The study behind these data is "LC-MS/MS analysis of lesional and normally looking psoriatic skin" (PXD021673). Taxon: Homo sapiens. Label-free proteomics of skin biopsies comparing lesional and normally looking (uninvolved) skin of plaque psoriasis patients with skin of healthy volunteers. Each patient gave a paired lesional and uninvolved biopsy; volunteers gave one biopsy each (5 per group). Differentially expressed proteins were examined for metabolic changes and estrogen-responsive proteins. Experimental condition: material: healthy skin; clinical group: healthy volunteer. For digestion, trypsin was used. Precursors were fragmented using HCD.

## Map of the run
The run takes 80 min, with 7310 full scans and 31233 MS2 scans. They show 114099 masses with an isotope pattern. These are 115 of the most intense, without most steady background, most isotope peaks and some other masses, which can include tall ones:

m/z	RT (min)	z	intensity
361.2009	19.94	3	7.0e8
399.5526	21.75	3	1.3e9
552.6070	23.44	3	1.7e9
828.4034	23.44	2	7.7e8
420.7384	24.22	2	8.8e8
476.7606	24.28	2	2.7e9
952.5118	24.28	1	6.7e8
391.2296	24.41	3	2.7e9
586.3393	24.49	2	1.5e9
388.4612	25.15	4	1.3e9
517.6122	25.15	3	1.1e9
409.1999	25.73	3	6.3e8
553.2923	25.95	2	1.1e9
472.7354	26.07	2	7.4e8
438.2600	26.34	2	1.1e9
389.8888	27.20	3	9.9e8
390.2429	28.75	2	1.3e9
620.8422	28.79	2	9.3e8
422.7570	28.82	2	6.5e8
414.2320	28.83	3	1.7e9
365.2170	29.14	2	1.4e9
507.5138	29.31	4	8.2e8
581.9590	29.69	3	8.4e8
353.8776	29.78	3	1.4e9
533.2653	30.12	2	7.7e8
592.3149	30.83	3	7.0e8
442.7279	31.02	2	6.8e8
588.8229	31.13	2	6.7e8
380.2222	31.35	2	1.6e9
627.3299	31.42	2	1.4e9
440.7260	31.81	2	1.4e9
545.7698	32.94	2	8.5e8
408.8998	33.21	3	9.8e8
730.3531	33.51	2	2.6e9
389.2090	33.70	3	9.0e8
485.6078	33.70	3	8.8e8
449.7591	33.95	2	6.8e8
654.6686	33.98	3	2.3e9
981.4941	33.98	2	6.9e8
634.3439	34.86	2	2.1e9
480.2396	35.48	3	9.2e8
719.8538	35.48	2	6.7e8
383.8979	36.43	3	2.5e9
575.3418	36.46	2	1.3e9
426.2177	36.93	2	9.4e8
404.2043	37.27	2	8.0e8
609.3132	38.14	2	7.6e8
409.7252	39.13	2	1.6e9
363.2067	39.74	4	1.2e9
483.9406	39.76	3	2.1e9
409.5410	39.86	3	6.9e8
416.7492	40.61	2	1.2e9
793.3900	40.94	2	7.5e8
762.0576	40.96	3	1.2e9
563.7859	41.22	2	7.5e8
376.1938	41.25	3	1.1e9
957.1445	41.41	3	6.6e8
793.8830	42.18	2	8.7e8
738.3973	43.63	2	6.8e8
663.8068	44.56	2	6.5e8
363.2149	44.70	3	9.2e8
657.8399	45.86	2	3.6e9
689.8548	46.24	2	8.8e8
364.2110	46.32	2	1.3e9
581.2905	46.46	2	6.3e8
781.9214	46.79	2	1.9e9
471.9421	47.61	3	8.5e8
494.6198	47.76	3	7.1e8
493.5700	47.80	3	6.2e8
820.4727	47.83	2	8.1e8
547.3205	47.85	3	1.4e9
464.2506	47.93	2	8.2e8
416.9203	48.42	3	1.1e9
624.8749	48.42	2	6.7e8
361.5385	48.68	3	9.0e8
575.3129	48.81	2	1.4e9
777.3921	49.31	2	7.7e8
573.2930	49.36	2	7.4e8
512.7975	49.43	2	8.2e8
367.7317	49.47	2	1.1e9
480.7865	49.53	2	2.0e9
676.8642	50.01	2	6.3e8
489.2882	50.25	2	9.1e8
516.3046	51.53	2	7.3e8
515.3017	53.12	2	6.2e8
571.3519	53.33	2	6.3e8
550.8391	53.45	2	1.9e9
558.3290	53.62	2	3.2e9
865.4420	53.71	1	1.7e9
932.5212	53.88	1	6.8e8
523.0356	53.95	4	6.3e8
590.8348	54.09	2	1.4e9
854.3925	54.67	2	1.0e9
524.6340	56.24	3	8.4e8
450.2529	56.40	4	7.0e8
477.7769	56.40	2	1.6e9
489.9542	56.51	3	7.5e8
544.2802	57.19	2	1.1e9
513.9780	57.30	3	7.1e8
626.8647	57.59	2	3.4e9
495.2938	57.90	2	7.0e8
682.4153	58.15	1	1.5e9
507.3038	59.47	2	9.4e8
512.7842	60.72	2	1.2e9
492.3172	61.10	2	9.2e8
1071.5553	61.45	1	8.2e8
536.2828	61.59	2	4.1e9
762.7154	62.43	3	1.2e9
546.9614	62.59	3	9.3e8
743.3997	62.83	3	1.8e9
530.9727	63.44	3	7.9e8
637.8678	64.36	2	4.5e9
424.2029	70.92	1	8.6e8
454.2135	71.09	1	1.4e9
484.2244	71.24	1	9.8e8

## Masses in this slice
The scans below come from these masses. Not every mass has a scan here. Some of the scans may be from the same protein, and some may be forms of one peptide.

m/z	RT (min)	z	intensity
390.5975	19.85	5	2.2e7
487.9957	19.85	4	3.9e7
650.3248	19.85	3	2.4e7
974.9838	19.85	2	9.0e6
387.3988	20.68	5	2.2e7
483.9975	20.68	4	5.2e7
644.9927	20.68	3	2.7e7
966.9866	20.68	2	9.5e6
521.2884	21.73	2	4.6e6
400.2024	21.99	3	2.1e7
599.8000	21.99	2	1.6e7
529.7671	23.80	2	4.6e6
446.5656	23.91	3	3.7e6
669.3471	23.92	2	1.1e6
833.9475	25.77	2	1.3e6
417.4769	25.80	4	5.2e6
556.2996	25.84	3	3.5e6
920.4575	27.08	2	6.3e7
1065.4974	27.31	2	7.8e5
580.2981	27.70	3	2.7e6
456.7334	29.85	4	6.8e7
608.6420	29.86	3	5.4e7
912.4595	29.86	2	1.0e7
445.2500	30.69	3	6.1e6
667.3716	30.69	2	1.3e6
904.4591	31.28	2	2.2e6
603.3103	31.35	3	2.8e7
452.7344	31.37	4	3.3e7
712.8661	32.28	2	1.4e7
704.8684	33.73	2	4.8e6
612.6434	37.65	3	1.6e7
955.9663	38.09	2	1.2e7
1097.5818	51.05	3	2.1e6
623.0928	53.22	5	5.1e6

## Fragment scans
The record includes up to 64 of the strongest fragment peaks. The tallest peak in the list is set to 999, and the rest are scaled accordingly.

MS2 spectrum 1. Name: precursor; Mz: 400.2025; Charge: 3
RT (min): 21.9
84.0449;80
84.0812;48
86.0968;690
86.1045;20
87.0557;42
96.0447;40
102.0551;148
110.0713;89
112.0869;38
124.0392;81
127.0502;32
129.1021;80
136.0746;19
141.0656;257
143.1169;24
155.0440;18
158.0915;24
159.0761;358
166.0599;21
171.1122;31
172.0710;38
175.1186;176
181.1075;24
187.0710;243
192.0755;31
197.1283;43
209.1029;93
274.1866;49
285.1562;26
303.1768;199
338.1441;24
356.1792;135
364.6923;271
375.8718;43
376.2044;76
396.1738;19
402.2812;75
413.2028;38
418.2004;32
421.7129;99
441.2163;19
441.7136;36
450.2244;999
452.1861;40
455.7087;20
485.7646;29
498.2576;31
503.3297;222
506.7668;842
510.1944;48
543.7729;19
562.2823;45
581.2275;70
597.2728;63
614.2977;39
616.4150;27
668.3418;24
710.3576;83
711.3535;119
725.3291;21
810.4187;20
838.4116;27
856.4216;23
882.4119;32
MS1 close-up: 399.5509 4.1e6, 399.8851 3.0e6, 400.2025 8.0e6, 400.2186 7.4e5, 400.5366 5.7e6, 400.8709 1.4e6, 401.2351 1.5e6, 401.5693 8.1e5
Fragment ions: imm(E-H2O) = 84.04; imm(L/I) = 86.10; imm(N) = 87.06; imm(E) = 102.06; imm(R-NH3) = 112.09; int IG-CO = 143.12; y1-NH3 = 158.09; a2 = 159.08; int IG = 171.11; int GN = 172.07; y1 = 175.12; b2 = 187.07; int IGN = 285.16; y3 = 303.18; y7-NH3++ = 356.18; y7++ = 364.69; y8-NH3++ = 413.20; y4 = 418.20; y8++ = 421.71; y9-H2O++ = 441.22; y9-NH3++ = 441.71; y9++ = 450.22; y10-NH3++ = 498.26; y10++ = 506.77; y11-H2O++ = 562.28; y6-NH3 = 614.30; y7-NH3 = 711.35; y9-NH3 = 882.41
Top candidate: GEIGNPGRDGAR, 0.99
Probable second peptide in the scan: AHENEITKVR (3+), giving b2 = 209.10; y2 = 274.19; b3 = 338.14; y3 = 402.28; b4 = 452.19; y4 = 503.33; b5 = 581.23; y5 = 616.42

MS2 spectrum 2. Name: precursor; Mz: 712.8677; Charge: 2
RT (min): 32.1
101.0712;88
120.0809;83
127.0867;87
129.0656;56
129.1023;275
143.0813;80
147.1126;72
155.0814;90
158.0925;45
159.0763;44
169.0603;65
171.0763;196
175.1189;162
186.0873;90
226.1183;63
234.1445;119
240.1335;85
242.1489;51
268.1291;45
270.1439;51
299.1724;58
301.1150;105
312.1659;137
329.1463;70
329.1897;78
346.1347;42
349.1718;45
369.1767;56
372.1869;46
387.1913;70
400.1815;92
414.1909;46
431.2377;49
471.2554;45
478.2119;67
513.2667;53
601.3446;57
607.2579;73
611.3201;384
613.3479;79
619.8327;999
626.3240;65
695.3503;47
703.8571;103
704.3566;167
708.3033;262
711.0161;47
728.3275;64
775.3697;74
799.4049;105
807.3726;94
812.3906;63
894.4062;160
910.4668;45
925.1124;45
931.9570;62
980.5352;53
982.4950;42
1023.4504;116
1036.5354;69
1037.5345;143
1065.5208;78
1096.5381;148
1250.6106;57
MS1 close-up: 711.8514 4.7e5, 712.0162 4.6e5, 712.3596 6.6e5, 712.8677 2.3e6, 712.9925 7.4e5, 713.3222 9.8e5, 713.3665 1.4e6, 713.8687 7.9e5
Fragment ions: int PG-CO = 127.09; int P[Oxidation]G-CO = 143.08; int PG = 155.08; y1-NH3 = 158.09; a2 = 159.08; b2-H2O = 169.06; int P[Oxidation]G = 171.08; y1 = 175.12; y3-NH3 = 312.17; y3 = 329.19; y12-NH3++ = 611.32; y12++ = 619.83; b6 = 626.32; precursor-H2O++ = 703.86; precursor-NH3++ = 704.36; y8 = 799.40; b8 = 812.39; b10 = 982.50; b11 = 1096.54; b13 = 1250.61
Top candidate: GEP[Oxidation]GLRGEIGNPGR, 0.35

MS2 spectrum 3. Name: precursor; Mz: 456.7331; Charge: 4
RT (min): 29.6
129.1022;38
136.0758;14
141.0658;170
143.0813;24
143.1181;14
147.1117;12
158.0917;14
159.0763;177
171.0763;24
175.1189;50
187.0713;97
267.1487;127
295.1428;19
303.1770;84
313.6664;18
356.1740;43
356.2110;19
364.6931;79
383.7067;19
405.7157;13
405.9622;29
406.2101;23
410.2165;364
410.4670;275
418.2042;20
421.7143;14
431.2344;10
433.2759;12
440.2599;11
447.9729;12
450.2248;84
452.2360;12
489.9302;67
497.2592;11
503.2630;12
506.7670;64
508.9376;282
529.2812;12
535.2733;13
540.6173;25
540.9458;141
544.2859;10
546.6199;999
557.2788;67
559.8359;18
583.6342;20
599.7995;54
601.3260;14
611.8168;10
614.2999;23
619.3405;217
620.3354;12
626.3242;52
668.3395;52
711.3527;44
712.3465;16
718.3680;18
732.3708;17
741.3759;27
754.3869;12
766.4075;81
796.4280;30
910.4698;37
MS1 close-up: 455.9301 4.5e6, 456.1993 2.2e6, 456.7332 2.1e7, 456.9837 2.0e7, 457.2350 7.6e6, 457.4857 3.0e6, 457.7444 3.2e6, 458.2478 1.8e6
Compared with scan 1, the neutral mass is about 625.32 Da heavier. Recurring here: scan 1's b2, y1, y3, y4, y7++, y8++, y9++ and y10++.
Fragment ions: int P[Oxidation]G-CO = 143.08; y1-NH3 = 158.09; a2 = 159.08; int P[Oxidation]G = 171.08; y1 = 175.12; b2 = 187.07; y3 = 303.18; b6++ = 313.67; y7++ = 364.69; y16++++ = 410.22; y16++++ iso1 = 410.47; y4 = 418.20; y8++ = 421.71; int P[Oxidation]GLR = 440.26; y9++ = 450.22; y13+++ = 452.24; y14+++ = 489.93; y10++ = 506.77; y15+++ = 508.94; y16+++ = 546.62; y5-NH3 = 557.28; y12++ = 599.80; y6-NH3 = 614.30; b6 = 626.32; y7-NH3 = 711.35; y15-NH3++ = 754.39
Top candidate: GEP[Oxidation]GLRGEIGNPGRDGAR, 0.85

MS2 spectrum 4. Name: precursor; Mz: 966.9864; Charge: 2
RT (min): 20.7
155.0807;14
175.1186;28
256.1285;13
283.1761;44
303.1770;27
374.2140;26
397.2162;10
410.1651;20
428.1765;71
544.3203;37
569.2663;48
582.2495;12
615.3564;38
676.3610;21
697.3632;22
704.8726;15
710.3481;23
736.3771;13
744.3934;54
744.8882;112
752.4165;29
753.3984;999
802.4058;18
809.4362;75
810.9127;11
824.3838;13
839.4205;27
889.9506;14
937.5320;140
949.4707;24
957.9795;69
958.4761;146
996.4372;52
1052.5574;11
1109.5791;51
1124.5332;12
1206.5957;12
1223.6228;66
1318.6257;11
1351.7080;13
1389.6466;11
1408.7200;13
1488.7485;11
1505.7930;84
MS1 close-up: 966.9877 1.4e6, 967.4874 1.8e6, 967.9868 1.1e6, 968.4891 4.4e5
Fragment ions: b2 = 155.08; y1 = 175.12; b3 = 256.13; int PGK = 283.18; y3 = 303.18; y4 = 374.21; int PGKN = 397.22; b5-H2O = 410.17; b5 = 428.18; y6 = 544.32; int PGKNGD = 569.27; b7 = 582.25; y7 = 615.36; y14++ = 676.36; y15++ = 704.87; b8 = 710.35; y16-H2O++ = 744.39; y16-NH3++ = 744.89; y8 = 752.42; y16++ = 753.40; y17-NH3++ = 802.41; y9 = 809.44; y17++ = 810.91; b9 = 824.38; y18++ = 839.42; y19++ = 889.95; y10 = 937.53; precursor-H2O++ = 957.98; precursor-NH3++ = 958.48; b11 = 996.44; y11 = 1052.56; y12 = 1109.58; b12 = 1124.53; y13-NH3 = 1206.60; y13 = 1223.62; y14 = 1351.71; b15 = 1389.65; y16 = 1505.79
Top candidate: GPTGDPGKNGDKGHAGLAGAR, 0.99

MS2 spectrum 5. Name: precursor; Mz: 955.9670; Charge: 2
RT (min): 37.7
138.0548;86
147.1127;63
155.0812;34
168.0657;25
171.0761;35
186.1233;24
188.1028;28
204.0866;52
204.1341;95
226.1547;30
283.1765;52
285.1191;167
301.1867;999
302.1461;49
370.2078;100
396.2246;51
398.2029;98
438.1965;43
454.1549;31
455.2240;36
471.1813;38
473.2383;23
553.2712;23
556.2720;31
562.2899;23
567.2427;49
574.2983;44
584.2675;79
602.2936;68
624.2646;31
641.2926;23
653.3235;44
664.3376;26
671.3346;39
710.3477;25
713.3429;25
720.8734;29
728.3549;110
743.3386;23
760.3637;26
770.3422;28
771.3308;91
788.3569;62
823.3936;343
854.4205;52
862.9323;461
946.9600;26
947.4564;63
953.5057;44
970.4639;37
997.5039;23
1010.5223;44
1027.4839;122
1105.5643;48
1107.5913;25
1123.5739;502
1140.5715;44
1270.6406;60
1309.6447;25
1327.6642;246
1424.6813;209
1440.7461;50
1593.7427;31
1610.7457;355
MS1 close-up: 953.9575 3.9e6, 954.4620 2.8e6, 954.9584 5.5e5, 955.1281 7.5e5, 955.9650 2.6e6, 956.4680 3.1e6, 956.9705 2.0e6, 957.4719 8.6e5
Fragment ions: y1 = 147.11; int GP = 155.08; int P[Oxidation]G = 171.08; y2-H2O = 186.12; y2 = 204.13; int PK = 226.15; y3-H2O = 283.18; int P[Oxidation]GN = 285.12; y3 = 301.19; int P[Oxidation]GPK = 396.22; y4-H2O = 398.20; b5-NH3 = 454.15; y5-H2O = 455.22; b5 = 471.18; y5 = 473.24; y6-H2O = 556.27; y12++ = 562.29; b6-NH3 = 567.24; b6 = 584.27; int P[Oxidation]GNIGF = 602.29; b7-NH3 = 624.26; b7 = 641.29; y7-H2O = 653.32; y14++ = 664.34; y7 = 671.33; y8-H2O = 710.35; y15++ = 720.87; y8 = 728.35; a8 = 760.36; b8-H2O = 770.34; b8-NH3 = 771.33; b8 = 788.36; y18-NH3++ = 854.42; y18++ = 862.93; precursor-H2O++ = 946.96; precursor-NH3++ = 947.46; y10 = 953.51; y11 = 1010.52; y12-H2O = 1105.56; y12 = 1123.57; y13 = 1270.64; y14-H2O = 1309.64; y14 = 1327.66; y15 = 1440.75; b17 = 1610.75
Top candidate: GEP[Oxidation]GNIGFP[Oxidation]GPKGPTGDPGK, 0.70

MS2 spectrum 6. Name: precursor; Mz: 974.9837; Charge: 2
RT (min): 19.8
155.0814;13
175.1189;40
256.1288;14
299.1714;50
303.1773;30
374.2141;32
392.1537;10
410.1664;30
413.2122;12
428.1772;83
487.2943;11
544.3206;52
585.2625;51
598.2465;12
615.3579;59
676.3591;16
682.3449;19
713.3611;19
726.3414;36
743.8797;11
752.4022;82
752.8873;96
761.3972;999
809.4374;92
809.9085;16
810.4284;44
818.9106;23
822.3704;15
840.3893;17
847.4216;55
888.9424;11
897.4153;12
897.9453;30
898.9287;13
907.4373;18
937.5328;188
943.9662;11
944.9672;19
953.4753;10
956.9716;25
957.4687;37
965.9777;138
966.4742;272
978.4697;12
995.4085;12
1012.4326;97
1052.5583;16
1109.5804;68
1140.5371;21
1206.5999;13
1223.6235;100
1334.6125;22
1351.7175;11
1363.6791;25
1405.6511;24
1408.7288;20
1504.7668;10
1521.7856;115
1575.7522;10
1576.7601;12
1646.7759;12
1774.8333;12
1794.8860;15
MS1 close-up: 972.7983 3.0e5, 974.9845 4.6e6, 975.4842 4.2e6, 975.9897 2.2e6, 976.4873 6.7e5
Compared with scan 4, the neutral mass is about 15.99 Da heavier. Recurring here: that scan's y7, y9, y10, y11, y12, y13, y14 and y14++. Moved by the same mass: scan 4's b7 to 598.25, b8 to 726.34, b9 to 840.39, b11 to 1012.43, b12 to 1140.54.
Fragment ions: b2 = 155.08; y1 = 175.12; b3 = 256.13; int P[Oxidation]GK = 299.17; y3 = 303.18; y4 = 374.21; b5-H2O = 410.17; int P[Oxidation]GKN = 413.21; b5 = 428.18; y5 = 487.29; y6 = 544.32; int P[Oxidation]GKNGD = 585.26; b7 = 598.25; y7 = 615.36; y14++ = 676.36; b8 = 726.34; y16-NH3++ = 752.89; y16++ = 761.40; y9 = 809.44; y17-H2O++ = 809.91; y17++ = 818.91; b9-H2O = 822.37; b9 = 840.39; y18++ = 847.42; y19-H2O++ = 888.94; y19++ = 897.95; y10 = 937.53; precursor-H2O++ = 965.98; precursor-NH3++ = 966.47; b11-NH3 = 995.41; b11 = 1012.43; y11 = 1052.56; y12 = 1109.58; b12 = 1140.54; y13-NH3 = 1206.60; y13 = 1223.62; b14 = 1334.61; y14 = 1351.72; b15 = 1405.65; y15 = 1408.73; y16-NH3 = 1504.77; y16 = 1521.79; b17 = 1575.75; b17 iso1 = 1576.76; b18 = 1646.78; b20 = 1774.83; y19 = 1794.89
Top candidate: GPTGDP[Oxidation]GKNGDKGHAGLAGAR, 0.90

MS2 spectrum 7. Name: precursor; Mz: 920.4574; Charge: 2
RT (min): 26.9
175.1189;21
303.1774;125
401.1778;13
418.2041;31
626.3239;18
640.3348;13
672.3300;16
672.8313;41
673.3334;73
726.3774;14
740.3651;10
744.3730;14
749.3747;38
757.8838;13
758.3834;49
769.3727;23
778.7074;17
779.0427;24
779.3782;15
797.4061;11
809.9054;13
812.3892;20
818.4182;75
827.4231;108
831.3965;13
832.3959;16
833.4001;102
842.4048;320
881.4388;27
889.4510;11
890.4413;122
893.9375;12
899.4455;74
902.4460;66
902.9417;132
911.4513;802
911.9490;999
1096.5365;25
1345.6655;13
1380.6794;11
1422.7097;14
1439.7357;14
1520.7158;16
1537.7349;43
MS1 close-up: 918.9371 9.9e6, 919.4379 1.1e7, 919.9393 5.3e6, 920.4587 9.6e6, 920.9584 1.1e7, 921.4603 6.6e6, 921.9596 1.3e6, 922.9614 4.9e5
Fragment ions: y1 = 175.12; y3 = 303.18; y4-NH3 = 401.18; y4 = 418.20; b6 = 626.32; y7 = 744.37; b15++ = 769.37; b8 = 812.39; y16-H2O++ = 818.42; y16++ = 827.42; b17++ = 833.40; precursor-H2O++ = 911.45; precursor-NH3++ = 911.95; b11 = 1096.54; b14 = 1422.71; b15-NH3 = 1520.72; b15 = 1537.73
Top candidate: GEP[Oxidation]GLRGEIGNP[Oxidation]GRDGAR, 0.35

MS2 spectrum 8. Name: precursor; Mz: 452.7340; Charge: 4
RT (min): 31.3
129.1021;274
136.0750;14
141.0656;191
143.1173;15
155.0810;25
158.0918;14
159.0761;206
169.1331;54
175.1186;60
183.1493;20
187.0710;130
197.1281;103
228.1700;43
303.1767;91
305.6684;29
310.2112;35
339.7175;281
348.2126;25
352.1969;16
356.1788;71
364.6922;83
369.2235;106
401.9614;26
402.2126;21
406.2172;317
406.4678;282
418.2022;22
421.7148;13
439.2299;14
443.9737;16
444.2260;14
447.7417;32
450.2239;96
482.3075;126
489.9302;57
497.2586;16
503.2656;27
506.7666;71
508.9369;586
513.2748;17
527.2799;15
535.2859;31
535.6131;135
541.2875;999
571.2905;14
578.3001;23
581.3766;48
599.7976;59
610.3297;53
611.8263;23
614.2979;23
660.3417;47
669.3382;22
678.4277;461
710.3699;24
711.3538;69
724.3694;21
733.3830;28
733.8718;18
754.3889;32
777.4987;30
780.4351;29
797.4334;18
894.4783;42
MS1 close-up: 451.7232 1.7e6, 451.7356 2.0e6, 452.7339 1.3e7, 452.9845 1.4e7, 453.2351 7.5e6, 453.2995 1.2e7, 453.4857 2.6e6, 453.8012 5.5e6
Against scan 3, this peptide measures about 16.00 Da lighter. The peaks in common include that scan's y4, y7++, y8++, y9++, y10++, y12++, y14+++ and y15+++. Shifted by that mass, divided by the ion's charge: scan 3's b6 to 610.33, b6++ to 305.67, y16+++ to 541.29, y16++++ to 406.22.
Fragment ions: int PG = 155.08; y1-NH3 = 158.09; a2 = 159.08; y1 = 175.12; b2 = 187.07; y3 = 303.18; b6++ = 305.67; y7-NH3++ = 356.18; y7++ = 364.69; y16++++ = 406.22; y16++++ iso1 = 406.47; y4 = 418.20; y8++ = 421.71; y9++ = 450.22; y14+++ = 489.93; y10++ = 506.77; y15+++ = 508.94; y16+++ = 541.29; y11++ = 571.29; y12++ = 599.80; b6 = 610.33; y6-NH3 = 614.30; y13-NH3++ = 669.34; y7-H2O = 710.37; y7-NH3 = 711.35; y15-NH3++ = 754.39
Top candidate: GEPGLRGEIGNPGRDGAR, 0.99
Probable second peptide in the scan: KVPVIPPR (2+), giving b2 = 228.17; y3 = 369.22; y4 = 482.31; y5 = 581.38; y6 = 678.43; y7 = 777.50

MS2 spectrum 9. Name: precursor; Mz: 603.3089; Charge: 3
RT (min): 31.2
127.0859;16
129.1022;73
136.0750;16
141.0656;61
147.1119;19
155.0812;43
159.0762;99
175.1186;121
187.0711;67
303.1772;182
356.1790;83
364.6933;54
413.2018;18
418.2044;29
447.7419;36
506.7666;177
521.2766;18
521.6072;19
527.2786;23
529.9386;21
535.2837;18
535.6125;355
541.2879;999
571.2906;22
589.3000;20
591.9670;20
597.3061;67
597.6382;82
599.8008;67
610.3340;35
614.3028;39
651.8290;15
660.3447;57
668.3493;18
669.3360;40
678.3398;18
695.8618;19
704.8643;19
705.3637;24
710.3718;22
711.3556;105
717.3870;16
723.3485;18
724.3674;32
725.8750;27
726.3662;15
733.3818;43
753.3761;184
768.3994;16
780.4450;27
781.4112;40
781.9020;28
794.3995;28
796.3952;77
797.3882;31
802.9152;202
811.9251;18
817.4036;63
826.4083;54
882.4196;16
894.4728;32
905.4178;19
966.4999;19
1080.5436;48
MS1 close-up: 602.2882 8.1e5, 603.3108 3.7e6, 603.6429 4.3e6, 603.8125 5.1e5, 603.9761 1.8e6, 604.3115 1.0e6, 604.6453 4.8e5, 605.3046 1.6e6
The same neutral mass as scan 8, at another charge and at about the same time. Recurring here: scan 8's y1, y3, y4, y7++, y10++, y11++, y12++ and y16+++.
Fragment ions: int PG-CO = 127.09; int PG = 155.08; a2 = 159.08; y1 = 175.12; b2 = 187.07; y3 = 303.18; y7-NH3++ = 356.18; y7++ = 364.69; y8-NH3++ = 413.20; y4 = 418.20; y10++ = 506.77; y16+++ = 541.29; y11++ = 571.29; b12++ = 589.30; precursor-H2O+++ = 597.31; precursor-NH3+++ = 597.64; y12++ = 599.80; b6 = 610.33; y6-NH3 = 614.30; y13-NH3++ = 669.34; b14++ = 695.86; y7-H2O = 710.37; y7-NH3 = 711.36; y14-NH3++ = 725.88; b15++ = 753.38; a8 = 768.40; b8 = 796.40; y16-NH3++ = 802.92; b17++ = 817.40; y9-NH3 = 882.42; b10 = 966.50; b11 = 1080.54
Top candidate: GEPGLRGEIGNPGRDGAR, 0.99

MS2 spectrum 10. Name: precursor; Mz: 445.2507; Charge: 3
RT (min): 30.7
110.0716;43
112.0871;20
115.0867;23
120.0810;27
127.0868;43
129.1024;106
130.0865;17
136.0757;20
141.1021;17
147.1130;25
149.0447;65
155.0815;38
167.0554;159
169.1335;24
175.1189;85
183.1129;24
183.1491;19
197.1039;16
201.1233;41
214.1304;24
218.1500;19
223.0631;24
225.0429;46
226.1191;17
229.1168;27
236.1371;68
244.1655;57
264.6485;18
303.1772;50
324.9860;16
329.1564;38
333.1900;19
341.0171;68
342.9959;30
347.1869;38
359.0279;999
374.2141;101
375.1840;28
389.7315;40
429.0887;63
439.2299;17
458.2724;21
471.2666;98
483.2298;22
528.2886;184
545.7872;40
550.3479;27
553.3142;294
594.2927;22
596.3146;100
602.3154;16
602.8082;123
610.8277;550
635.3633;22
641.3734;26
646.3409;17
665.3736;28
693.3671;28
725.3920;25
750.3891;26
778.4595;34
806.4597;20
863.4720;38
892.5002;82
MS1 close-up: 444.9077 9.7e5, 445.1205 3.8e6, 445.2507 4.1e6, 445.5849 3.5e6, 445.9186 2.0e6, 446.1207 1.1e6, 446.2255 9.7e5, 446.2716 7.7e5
Fragment ions: imm(R-NH3) = 112.09; int PG-CO = 127.09; int PG = 155.08; y1 = 175.12; a2 = 201.12; int GR = 214.13; int GPA = 226.12; b2 = 229.12; y5++ = 236.14; y6++ = 264.65; y3 = 303.18; int DGR = 329.16; b7++ = 347.19; y4 = 374.21; y5 = 471.27; y6 = 528.29; y12++ = 553.31; b6 = 596.31; y13-NH3++ = 602.32; y13++ = 610.83; y7 = 641.37; a7 = 665.37; b7 = 693.37; b9 = 863.47; y10 = 892.50
Top candidate: IDGRPGPIGPAGAR, 0.99

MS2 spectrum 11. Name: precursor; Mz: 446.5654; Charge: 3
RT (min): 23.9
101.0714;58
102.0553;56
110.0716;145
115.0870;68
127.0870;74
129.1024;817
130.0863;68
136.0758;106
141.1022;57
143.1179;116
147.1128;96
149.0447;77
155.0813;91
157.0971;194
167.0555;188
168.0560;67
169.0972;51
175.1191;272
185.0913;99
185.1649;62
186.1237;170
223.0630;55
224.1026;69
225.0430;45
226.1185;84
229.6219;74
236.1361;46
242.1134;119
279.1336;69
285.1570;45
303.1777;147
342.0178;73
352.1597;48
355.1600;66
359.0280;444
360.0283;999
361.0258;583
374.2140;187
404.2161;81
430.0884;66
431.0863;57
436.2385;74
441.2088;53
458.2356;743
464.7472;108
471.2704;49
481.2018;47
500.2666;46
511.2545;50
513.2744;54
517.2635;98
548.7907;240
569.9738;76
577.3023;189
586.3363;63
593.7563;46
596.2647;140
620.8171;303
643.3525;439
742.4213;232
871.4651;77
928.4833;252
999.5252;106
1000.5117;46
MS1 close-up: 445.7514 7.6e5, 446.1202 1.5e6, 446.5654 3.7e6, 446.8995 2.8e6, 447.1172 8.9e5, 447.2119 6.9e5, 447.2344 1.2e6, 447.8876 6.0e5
Fragment ions: imm(E) = 102.06; int GP-CO = 127.09; int PA-CO = 141.10; int GP = 155.08; a2 = 157.10; int PA = 169.10; y1 = 175.12; b2 = 185.09; int GK = 186.12; b3-H2O = 224.10; int GPA = 226.12; y4++ = 229.62; b3 = 242.11; y5-NH3++ = 285.16; int PAGE = 355.16; y8++ = 436.24; y4-NH3 = 441.21; y4 = 458.24; y9++ = 464.75; y10++ = 500.27; int PAGEVG = 511.25; y11++ = 548.79; y12++ = 577.30; y5 = 586.34; b7 = 596.26; y13++ = 620.82; y6 = 643.35; y7 = 742.42; y8 = 871.47; y9 = 928.48; y10 = 999.53
Top candidate: PSGPAGEVGKPGER, 0.99

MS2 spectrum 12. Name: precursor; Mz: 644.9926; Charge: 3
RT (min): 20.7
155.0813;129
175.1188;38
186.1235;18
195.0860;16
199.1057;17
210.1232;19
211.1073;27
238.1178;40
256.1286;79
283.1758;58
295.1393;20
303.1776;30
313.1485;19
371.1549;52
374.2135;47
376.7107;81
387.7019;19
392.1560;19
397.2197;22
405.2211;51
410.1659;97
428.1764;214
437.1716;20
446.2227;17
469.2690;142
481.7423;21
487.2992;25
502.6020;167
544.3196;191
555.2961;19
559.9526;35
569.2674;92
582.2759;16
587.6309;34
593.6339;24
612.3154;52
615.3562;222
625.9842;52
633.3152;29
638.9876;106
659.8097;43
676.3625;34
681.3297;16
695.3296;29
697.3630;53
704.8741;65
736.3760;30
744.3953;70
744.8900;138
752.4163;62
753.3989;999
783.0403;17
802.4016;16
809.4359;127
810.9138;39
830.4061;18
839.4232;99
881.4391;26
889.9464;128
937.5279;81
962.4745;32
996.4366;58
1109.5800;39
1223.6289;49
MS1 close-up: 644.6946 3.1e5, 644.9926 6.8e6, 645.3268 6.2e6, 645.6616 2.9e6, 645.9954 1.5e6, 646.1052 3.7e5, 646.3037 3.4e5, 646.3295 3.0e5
The same neutral mass as scan 4, in a different charge state and at about the same time. Recurring here: scan 4's y12, y13, y14++, y15++, y16++, y17++, y18++ and y19++.
Fragment ions: b2 = 155.08; y1 = 175.12; int GK = 186.12; int GH = 195.09; int PT = 199.11; b3-H2O = 238.12; b3 = 256.13; int PGK = 283.18; b4-H2O = 295.14; y3 = 303.18; b4 = 313.15; int PTGD = 371.15; y4 = 374.21; y8++ = 376.71; int PGKN = 397.22; y9++ = 405.22; b5-H2O = 410.17; b5 = 428.18; y10++ = 469.27; y5 = 487.30; y6 = 544.32; y12++ = 555.30; y18+++ = 559.95; int PGKNGD = 569.27; b13-H2O++ = 582.28; y19+++ = 593.63; y13++ = 612.32; y7 = 615.36; y20+++ = 625.98; precursor-H2O+++ = 638.99; b14++ = 659.81; y14++ = 676.36; b15++ = 695.33; y15++ = 704.87; y16-H2O++ = 744.40; y16-NH3++ = 744.89; y8 = 752.42; y16++ = 753.40; y17-NH3++ = 802.40; y9 = 809.44; y17++ = 810.91; y18++ = 839.42; y19-NH3++ = 881.44; y19++ = 889.95; y10 = 937.53; b11 = 996.44; y12 = 1109.58; y13 = 1223.63
Top candidate: GPTGDPGKNGDKGHAGLAGAR, 0.99

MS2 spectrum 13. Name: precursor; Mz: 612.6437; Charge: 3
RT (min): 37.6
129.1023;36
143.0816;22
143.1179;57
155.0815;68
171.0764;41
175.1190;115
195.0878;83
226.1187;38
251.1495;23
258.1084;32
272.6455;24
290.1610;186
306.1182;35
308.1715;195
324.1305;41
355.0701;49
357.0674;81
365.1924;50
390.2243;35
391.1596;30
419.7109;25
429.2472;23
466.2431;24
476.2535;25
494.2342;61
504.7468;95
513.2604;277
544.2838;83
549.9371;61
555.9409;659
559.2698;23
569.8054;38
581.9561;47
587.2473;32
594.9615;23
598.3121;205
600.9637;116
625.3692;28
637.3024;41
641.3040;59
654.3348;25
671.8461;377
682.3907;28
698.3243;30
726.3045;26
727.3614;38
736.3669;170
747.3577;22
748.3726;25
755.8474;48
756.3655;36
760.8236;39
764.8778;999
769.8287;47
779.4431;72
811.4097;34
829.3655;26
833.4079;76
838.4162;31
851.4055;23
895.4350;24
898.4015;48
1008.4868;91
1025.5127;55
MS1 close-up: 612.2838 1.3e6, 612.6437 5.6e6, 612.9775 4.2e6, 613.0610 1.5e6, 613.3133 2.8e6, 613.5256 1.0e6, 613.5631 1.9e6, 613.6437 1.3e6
Fragment ions: int P[Oxidation]G-CO = 143.08; a2 = 143.12; int GP = 155.08; int P[Oxidation]G = 171.08; y1 = 175.12; int HG = 195.09; int AGP = 226.12; int LH = 251.15; b3-H2O = 290.16; int HGE-H2O = 306.12; b3 = 308.17; int HGE = 324.13; b4 = 365.19; int GEFG = 391.16; y8-NH3++ = 419.71; a5 = 466.24; b5 = 494.23; y10-NH3++ = 504.75; y10++ = 513.26; y16+++ = 555.94; y11++ = 569.81; y12++ = 598.31; b6 = 641.30; y6-NH3 = 654.33; y13++ = 671.85; b7 = 698.32; y14-H2O++ = 727.36; y14++ = 736.37; y15-NH3++ = 756.37; y15++ = 764.88; b8 = 811.41; y16++ = 833.41; y8-NH3 = 838.42; y9-NH3 = 895.44; y10-NH3 = 1008.49; y10 = 1025.51
Top candidate: GLHGEFGLP[Oxidation]GP[Oxidation]AGPRGER, 0.35; alternatively GLHGEFGLP[Oxidation]GPAGP[Oxidation]RGER, 0.05

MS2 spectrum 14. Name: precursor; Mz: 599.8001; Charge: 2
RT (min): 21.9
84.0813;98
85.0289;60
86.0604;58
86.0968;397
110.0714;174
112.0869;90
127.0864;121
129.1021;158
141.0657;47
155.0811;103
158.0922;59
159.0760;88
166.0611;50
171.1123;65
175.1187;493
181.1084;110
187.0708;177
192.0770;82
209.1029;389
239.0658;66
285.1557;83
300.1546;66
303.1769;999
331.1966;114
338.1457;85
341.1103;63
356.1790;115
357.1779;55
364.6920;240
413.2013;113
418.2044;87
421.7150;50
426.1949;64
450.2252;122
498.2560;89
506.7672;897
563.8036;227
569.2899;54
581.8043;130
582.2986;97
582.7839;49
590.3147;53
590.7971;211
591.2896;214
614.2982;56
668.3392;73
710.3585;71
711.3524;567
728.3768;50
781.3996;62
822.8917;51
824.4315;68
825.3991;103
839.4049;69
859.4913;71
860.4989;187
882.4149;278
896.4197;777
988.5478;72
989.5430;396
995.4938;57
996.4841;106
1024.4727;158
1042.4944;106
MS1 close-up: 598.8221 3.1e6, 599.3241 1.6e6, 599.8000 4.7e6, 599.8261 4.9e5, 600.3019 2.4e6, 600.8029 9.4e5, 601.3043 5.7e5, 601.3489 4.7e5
Same neutral mass as scan 1, at another charge and at about the same time. Shared peaks include that scan's b2, y1, y3, y4, y7++, y8++, y9++ and y10++.
Fragment ions: imm(L/I) = 86.10; imm(R-NH3) = 112.09; int PG-CO = 127.09; int PG = 155.08; y1-NH3 = 158.09; a2 = 159.08; int IG = 171.11; y1 = 175.12; b2 = 187.07; int IGN = 285.16; b3 = 300.15; y3 = 303.18; y7-NH3++ = 356.18; b4 = 357.18; y7++ = 364.69; y8-NH3++ = 413.20; y4 = 418.20; y8++ = 421.72; y9++ = 450.23; y10-NH3++ = 498.26; y10++ = 506.77; precursor-H2O++ = 590.80; precursor-NH3++ = 591.29; y6-NH3 = 614.30; y7-NH3 = 711.35; y7 = 728.38; b8 = 781.40; y8-NH3 = 825.40; y9-NH3 = 882.41; b9 = 896.42; y10-NH3 = 995.49; a11 = 996.48; b11 = 1024.47
Top candidate: GEIGNPGRDGAR, 0.99

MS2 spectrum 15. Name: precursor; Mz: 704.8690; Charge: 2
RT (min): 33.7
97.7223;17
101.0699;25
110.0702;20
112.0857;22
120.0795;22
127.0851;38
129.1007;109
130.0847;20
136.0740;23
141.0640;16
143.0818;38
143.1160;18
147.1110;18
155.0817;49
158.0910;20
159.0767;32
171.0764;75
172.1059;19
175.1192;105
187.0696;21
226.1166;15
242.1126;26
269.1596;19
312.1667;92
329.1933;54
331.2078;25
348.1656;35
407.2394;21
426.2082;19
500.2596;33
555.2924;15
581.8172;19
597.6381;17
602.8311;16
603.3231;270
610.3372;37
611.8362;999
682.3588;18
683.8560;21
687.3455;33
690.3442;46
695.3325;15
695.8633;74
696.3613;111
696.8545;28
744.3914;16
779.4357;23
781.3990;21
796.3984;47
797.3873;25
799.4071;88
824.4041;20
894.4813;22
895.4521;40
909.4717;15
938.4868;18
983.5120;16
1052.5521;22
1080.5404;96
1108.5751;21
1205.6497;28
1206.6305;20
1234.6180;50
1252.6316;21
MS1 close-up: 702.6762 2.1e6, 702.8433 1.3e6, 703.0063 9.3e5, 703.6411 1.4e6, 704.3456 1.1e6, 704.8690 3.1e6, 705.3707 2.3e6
Relative to scan 9, this peptide measures about 399.18 Da lighter. Shared peaks include scan 9's b2, b6, b8, b11 and y1.
Fragment ions: imm(R-NH3) = 112.09; int PG-CO = 127.09; int PG = 155.08; y1-NH3 = 158.09; a2 = 159.08; y1 = 175.12; b2 = 187.07; y3-NH3 = 312.17; y3 = 329.19; y4-NH3 = 426.21; y5 = 500.26; y12-H2O++ = 602.83; y12-NH3++ = 603.32; b6 = 610.34; y12++ = 611.84; precursor-H2O++ = 695.86; precursor-NH3++ = 696.36; y8-H2O = 781.40; b8 = 796.40; y8 = 799.41; b9 = 909.47; y9-NH3 = 938.49; a11 = 1052.55; b11 = 1080.54; y11-NH3 = 1108.58; y12-NH3 = 1205.65; a13 = 1206.63; b13 = 1234.62
Top candidate: GEPGLRGEIGNPGR, 0.90

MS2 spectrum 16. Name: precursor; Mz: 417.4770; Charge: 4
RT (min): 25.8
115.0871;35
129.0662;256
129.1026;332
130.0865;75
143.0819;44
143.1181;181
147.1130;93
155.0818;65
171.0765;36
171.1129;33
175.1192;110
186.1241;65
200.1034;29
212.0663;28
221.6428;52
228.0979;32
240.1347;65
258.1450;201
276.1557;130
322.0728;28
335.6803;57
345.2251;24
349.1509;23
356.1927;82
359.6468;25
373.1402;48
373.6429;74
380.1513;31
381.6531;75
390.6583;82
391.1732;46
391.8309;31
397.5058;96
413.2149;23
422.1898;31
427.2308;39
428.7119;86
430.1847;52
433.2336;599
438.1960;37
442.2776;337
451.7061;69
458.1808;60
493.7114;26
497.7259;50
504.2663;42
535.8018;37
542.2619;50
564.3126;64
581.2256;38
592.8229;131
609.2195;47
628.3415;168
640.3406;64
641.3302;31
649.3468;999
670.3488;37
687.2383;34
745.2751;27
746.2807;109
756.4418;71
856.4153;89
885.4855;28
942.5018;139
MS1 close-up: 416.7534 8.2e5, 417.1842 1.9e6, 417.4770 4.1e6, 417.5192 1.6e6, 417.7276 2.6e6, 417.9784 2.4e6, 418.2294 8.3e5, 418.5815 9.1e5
Fragment ions: int AA-CO = 115.09; b2 = 129.07; int AA = 143.08; int GI-CO = 143.12; int PG = 155.08; int P[Oxidation]G = 171.08; int GI = 171.11; y1 = 175.12; int GK = 186.12; b3 = 200.10; y4++ = 221.64; int P[Oxidation]GG = 228.10; int EK-H2O = 240.13; int EK = 258.15; y3 = 345.23; int P[Oxidation]GGK = 356.19; int P[Oxidation]GGKG = 413.21; y13+++ = 433.23; y4 = 442.28; y10++ = 535.80; y11++ = 564.31; y12++ = 592.82; y6 = 628.34; y13-H2O++ = 640.34; y13++ = 649.35; y7 = 756.44; y8 = 885.49; y9 = 942.50
Top candidate: GAAGIP[Oxidation]GGKGEKGEPGLR, 0.90

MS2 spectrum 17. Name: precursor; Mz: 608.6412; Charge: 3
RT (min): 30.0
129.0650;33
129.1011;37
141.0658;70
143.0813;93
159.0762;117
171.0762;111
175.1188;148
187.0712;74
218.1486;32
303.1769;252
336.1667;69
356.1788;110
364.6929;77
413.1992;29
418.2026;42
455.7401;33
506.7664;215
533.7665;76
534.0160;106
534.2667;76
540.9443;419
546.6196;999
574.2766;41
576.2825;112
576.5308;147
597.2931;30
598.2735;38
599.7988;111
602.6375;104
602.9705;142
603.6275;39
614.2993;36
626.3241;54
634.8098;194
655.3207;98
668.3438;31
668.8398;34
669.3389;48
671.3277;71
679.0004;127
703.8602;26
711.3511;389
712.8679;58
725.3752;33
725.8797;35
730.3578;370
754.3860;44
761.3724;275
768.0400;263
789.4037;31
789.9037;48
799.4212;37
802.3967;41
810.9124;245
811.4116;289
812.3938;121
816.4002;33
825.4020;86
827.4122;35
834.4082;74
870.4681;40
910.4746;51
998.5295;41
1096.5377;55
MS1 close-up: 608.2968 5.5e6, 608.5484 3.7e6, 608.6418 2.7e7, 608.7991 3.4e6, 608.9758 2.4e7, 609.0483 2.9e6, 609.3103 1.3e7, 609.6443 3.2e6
Fragment ions: int GA = 129.07; int P[Oxidation]G-CO = 143.08; a2 = 159.08; int P[Oxidation]G = 171.08; y1 = 175.12; b2 = 187.07; y3 = 303.18; y7-NH3++ = 356.18; y7++ = 364.69; y8-NH3++ = 413.20; y4 = 418.20; y10++ = 506.77; y16+++ = 546.62; b12++ = 597.29; y12++ = 599.80; precursor-H2O+++ = 602.64; precursor-NH3+++ = 602.97; y6-NH3 = 614.30; b6 = 626.32; y13-H2O++ = 668.84; y13-NH3++ = 669.34; b14++ = 703.86; y7-NH3 = 711.35; y14-NH3++ = 725.88; y15-NH3++ = 754.39; b15++ = 761.37; y16-NH3++ = 810.91; y16-NH3++ iso1 = 811.41; b8 = 812.39; b17-H2O++ = 816.40; b17++ = 825.40; b11 = 1096.54
Top candidate: GEP[Oxidation]GLRGEIGNPGRDGAR, 0.35

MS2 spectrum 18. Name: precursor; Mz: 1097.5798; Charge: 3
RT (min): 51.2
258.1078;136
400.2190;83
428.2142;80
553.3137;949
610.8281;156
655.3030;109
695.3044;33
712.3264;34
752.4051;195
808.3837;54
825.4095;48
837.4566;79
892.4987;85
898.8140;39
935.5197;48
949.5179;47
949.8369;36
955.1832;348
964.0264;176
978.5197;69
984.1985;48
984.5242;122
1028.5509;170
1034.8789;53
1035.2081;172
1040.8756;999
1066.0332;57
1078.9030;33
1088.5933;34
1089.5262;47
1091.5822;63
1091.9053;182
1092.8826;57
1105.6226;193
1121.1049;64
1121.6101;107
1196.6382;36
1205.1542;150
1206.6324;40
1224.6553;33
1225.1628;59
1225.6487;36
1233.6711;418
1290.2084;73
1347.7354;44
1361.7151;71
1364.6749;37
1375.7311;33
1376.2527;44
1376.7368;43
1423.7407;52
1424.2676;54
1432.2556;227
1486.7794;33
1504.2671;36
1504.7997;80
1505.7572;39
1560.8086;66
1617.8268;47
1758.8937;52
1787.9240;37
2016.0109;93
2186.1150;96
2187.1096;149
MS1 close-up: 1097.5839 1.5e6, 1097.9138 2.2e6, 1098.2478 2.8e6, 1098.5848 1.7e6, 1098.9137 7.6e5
Fragment ions: int P[Oxidation]GS = 258.11; a5 = 400.22; b5 = 428.21; y12++ = 553.31; y13++ = 610.83; b8-NH3 = 695.30; b8 = 712.33; y16++ = 752.41; b9-NH3 = 808.38; b9 = 825.41; y18++ = 837.46; y10 = 892.50; y20++ = 935.52; y21++ = 964.03; y22++ = 1028.55; y34+++ = 1040.88; y12-NH3 = 1088.59; b13-H2O = 1089.53; precursor-H2O+++ = 1091.58; precursor-NH3+++ = 1091.91; y12 = 1105.62; y24++ = 1121.10; y24++ iso1 = 1121.61; y26-NH3++ = 1196.64; y26++ = 1205.15; y27-H2O++ = 1224.66; y27-NH3++ = 1225.16; y27++ = 1233.67; y28++ = 1290.21; b15 = 1364.67; y30++ = 1375.73; y31-NH3++ = 1423.74; y31++ = 1432.26; y16-NH3 = 1486.78; y34++ = 1560.81; b18 = 1617.83; b20 = 1787.92; b24 = 2186.12; b24 iso1 = 2187.11
Top candidate: GLP[Oxidation]GSP[Oxidation]GNIGPAGKEGPVGLP[Oxidation]GIDGRPGPIGPAGAR, 0.40

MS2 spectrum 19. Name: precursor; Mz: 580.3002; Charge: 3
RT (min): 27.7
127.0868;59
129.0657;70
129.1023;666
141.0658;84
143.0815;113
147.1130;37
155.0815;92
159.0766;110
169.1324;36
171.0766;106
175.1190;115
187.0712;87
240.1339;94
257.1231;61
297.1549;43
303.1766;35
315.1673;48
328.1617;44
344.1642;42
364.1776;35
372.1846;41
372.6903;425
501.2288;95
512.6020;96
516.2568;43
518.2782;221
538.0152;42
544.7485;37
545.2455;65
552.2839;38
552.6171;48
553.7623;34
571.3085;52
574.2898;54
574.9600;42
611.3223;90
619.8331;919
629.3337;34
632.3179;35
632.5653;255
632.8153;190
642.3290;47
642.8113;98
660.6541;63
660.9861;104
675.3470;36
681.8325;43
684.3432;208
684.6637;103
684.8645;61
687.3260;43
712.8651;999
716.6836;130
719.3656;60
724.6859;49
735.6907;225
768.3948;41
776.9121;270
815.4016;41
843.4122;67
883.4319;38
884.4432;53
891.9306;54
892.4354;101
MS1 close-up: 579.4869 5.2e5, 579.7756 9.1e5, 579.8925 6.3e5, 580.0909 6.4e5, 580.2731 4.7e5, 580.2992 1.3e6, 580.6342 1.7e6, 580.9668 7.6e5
Relative to scan 15, the neutral mass is about 330.16 Da heavier. Recurring here: scan 15's b2 and y1. Shifted by that mass, divided by the ion's charge: scan 15's y12++ to 776.91 (y15++ here).
Fragment ions: int PG-CO = 127.09; int P[Oxidation]G-CO = 143.08; int PG = 155.08; a2 = 159.08; int P[Oxidation]G = 171.08; y1 = 175.12; b2 = 187.07; b3-H2O = 297.15; b3 = 315.17; b7++ = 328.16; b4 = 372.18; b5 = 501.23; y5 = 516.26; y15+++ = 518.28; y11++ = 571.31; precursor-H2O+++ = 574.29; y12-NH3++ = 611.32; y12++ = 619.83; y6 = 629.33; b13-NH3++ = 632.32; y13-H2O++ = 675.35; y13++ = 684.34; y14++ = 712.87; b8 = 768.39; y15++ = 776.91; y8 = 815.40
Top candidate: GEKGEPGLRGEIGNP[Oxidation]GR, 0.70

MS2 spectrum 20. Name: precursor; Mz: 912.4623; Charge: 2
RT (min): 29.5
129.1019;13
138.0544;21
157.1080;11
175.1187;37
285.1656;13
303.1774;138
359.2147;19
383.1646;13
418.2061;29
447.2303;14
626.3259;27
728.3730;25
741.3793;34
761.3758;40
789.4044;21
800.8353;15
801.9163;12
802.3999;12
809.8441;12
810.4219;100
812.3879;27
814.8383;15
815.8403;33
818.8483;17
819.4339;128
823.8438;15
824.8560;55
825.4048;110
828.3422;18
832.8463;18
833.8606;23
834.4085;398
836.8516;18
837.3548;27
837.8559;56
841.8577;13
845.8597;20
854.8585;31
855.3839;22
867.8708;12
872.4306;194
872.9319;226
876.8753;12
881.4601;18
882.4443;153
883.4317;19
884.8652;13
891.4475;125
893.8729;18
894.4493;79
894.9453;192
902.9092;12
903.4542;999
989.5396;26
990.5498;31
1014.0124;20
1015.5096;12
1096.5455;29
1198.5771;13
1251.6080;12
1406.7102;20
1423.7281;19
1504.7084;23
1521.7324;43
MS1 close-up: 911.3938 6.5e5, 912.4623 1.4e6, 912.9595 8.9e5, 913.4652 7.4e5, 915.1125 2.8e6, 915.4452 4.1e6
Fragment ions: y1-H2O = 157.11; y1 = 175.12; y3-H2O = 285.17; y3 = 303.18; y4 = 418.21; b6 = 626.33; y7 = 728.37; b15++ = 761.38; y16-H2O++ = 810.42; b8 = 812.39; y16++ = 819.43; b17++ = 825.40; precursor-H2O++ = 903.45; b11 = 1096.55; y12 = 1198.58; b14 = 1406.71; b15-NH3 = 1504.71; b15 = 1521.73
Top candidate: GEP[Oxidation]GLRGEIGNPGRDGAR, 0.35

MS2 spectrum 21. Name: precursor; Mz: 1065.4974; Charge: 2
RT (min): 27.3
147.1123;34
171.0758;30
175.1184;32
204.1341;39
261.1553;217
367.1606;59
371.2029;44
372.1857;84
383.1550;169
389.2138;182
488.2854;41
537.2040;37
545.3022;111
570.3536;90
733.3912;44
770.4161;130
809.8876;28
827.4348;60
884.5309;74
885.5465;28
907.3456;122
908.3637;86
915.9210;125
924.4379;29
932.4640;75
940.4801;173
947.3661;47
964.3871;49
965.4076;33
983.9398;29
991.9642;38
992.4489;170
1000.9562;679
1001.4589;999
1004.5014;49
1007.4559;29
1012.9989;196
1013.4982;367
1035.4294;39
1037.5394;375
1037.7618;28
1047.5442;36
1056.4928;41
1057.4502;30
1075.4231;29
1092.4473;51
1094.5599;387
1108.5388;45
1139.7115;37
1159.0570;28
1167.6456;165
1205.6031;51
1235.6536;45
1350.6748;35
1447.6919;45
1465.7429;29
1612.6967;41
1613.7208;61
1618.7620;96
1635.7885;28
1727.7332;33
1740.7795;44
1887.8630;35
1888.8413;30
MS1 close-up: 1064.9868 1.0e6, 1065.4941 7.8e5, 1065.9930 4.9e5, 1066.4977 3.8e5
Fragment ions: y1 = 147.11; int P[Oxidation]G = 171.08; y2 = 204.13; y3 = 261.16; int PGPD = 367.16; y4-H2O = 371.20; y4-NH3 = 372.19; y4 = 389.21; y5 = 488.29; y6 = 545.30; y8 = 770.42; y18-NH3++ = 809.89; y9 = 827.43; y20-NH3++ = 915.92; y20++ = 924.44; y10 = 940.48; y22++ = 1001.46; y11 = 1037.54; precursor-H2O++ = 1056.49; y12 = 1094.56; y13-NH3 = 1205.60; y15 = 1350.67; y16-NH3 = 1447.69; y18-NH3 = 1618.76; y18 = 1635.79; y21-NH3 = 1887.86
Top candidate: GAPGPDGNNGAQGPP[Oxidation]GPQGVQGGK, 0.90

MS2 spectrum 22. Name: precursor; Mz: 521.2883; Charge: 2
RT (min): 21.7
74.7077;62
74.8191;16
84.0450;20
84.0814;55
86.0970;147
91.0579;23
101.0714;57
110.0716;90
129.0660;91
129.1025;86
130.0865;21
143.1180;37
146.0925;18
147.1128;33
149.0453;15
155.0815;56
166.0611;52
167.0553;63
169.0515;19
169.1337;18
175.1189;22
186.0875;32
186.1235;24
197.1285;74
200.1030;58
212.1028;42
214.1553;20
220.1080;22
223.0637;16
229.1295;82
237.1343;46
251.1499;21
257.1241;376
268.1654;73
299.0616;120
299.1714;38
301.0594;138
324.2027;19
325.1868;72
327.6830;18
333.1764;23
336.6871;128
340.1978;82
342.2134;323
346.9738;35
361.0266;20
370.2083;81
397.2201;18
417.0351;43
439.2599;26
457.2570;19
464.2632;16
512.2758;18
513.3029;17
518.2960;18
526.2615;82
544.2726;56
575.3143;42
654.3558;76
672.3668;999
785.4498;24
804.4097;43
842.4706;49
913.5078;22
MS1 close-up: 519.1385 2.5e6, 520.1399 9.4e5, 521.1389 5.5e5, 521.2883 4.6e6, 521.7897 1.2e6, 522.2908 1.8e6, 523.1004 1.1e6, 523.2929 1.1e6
Relative to scan 16, the neutral mass is about 625.32 Da lighter. The peaks in common include that scan's b2 and b3. Moved by the same mass, divided by the ion's charge: that scan's y13++ to 336.69 (y7++ here).
Fragment ions: imm(E-H2O) = 84.05; imm(K-NH3) = 84.08; imm(L/I) = 86.10; a2 = 101.07; b2 = 129.07; y1-H2O = 129.10; y1-NH3 = 130.09; y1 = 147.11; int PG = 155.08; int GK = 186.12; b3 = 200.10; int PGG = 212.10; a4 = 229.13; b4 = 257.12; int GIP = 268.17; int GIPG = 325.19; y7-H2O++ = 327.68; y3 = 333.18; y7++ = 336.69; int PGGK = 340.20; a5 = 342.21; b5 = 370.21; int PGGKG = 397.22; y10++ = 457.26; y5 = 518.30; int PGGKGE = 526.26; y6 = 575.31; y7-H2O = 654.36; y7 = 672.37; y8 = 785.45; y9 = 842.47; y10 = 913.51
Top candidate: GAAGIPGGKGEK, 0.99

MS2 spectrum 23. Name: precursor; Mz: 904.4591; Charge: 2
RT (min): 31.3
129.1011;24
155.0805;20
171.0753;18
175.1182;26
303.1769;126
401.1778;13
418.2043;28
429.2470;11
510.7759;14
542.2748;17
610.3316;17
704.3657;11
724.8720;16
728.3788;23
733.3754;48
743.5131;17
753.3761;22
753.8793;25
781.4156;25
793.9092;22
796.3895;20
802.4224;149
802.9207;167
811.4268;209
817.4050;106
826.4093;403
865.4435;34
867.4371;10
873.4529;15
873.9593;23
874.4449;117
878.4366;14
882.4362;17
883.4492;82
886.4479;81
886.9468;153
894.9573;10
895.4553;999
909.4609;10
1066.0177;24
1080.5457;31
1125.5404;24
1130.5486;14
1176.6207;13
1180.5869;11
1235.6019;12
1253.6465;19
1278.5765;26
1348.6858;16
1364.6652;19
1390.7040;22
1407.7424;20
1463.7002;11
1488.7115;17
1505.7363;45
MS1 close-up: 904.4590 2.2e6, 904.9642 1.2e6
Same neutral mass as scan 9, in a different charge state and at about the same time. Recurring here: scan 9's b6, b8, b11, b15++, b17++, y1, y3 and y4.
Fragment ions: int PG = 155.08; y1 = 175.12; y3 = 303.18; y4-NH3 = 401.18; y4 = 418.20; b6 = 610.33; y7 = 728.38; b15++ = 753.38; b15++ iso1 = 753.88; b8 = 796.39; y16-H2O++ = 802.42; y16-NH3++ = 802.92; y16++ = 811.43; b17++ = 817.41; y17-NH3++ = 867.44; precursor-H2O++ = 895.46; b11 = 1080.55; y12-H2O = 1180.59; b14 = 1390.70; b15-NH3 = 1488.71; b15 = 1505.74
Top candidate: GEPGLRGEIGNPGRDGAR, 0.90

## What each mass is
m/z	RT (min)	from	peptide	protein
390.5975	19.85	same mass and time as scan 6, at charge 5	GPTGDP[Oxidation]GKNGDKGHAGLAGAR	COL1A2
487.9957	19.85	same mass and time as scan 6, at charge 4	GPTGDP[Oxidation]GKNGDKGHAGLAGAR	COL1A2
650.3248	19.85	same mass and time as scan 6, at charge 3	GPTGDP[Oxidation]GKNGDKGHAGLAGAR	COL1A2
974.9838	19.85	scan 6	GPTGDP[Oxidation]GKNGDKGHAGLAGAR	COL1A2
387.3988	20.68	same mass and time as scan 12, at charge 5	GPTGDPGKNGDKGHAGLAGAR	COL1A2
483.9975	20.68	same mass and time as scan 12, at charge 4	GPTGDPGKNGDKGHAGLAGAR	COL1A2
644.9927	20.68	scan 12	GPTGDPGKNGDKGHAGLAGAR	COL1A2
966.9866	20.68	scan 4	GPTGDPGKNGDKGHAGLAGAR	COL1A2
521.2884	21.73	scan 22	GAAGIPGGKGEK	COL1A2
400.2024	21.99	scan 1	GEIGNPGRDGAR	COL1A2
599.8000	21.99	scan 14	GEIGNPGRDGAR	COL1A2
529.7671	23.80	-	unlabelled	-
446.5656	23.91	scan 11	PSGPAGEVGKPGER	COL1A2
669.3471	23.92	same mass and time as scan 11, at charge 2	PSGPAGEVGKPGER	COL1A2
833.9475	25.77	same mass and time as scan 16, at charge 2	GAAGIP[Oxidation]GGKGEKGEPGLR	COL1A2
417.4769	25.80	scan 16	GAAGIP[Oxidation]GGKGEKGEPGLR	COL1A2
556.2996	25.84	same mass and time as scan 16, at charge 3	GAAGIP[Oxidation]GGKGEKGEPGLR	COL1A2
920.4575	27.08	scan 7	GEP[Oxidation]GLRGEIGNP[Oxidation]GRDGAR (only a guess)	COL1A2, if the peptide is right
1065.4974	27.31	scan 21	GAPGPDGNNGAQGPP[Oxidation]GPQGVQGGK	COL1A2
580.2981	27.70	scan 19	GEKGEPGLRGEIGNP[Oxidation]GR (uncertain)	COL1A2, if the peptide is right
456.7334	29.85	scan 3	GEP[Oxidation]GLRGEIGNPGRDGAR	COL1A2
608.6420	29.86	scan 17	GEP[Oxidation]GLRGEIGNPGRDGAR (only a guess)	COL1A2, if the peptide is right
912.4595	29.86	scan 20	GEP[Oxidation]GLRGEIGNPGRDGAR (only a guess)	COL1A2, if the peptide is right
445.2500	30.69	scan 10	IDGRPGPIGPAGAR	COL1A2
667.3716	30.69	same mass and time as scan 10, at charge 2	IDGRPGPIGPAGAR	COL1A2
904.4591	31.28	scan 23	GEPGLRGEIGNPGRDGAR	COL1A2
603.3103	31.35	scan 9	GEPGLRGEIGNPGRDGAR	COL1A2
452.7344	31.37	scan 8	GEPGLRGEIGNPGRDGAR	COL1A2
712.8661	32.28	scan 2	GEP[Oxidation]GLRGEIGNPGR (only a guess)	COL1A2, if the peptide is right
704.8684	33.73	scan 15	GEPGLRGEIGNPGR	COL1A2
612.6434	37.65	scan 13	GLHGEFGLP[Oxidation]GP[Oxidation]AGPRGER (only a guess)	COL1A2, if the peptide is right
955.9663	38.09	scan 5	GEP[Oxidation]GNIGFP[Oxidation]GPKGPTGDPGK (uncertain)	COL1A2, if the peptide is right
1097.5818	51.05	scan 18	GLP[Oxidation]GSP[Oxidation]GNIGPAGKEGPVGLP[Oxidation]GIDGRPGPIGPAGAR (only a guess)	COL1A2, if the peptide is right
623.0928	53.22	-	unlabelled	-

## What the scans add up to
- Scans 1, 3, 4, 6, 8, 9, 10, 11, 12, 14, 15, 16, 21, 22 and 23: 9 peptides of Collagen alpha-2(I) chain (COL1A2, P08123). These scans cover residues 473-486, 499-543, 560-573 and 646-675 of its 1366 residues. Scans 2, 5, 7, 13, 17, 18, 19 and 20 may belong here too.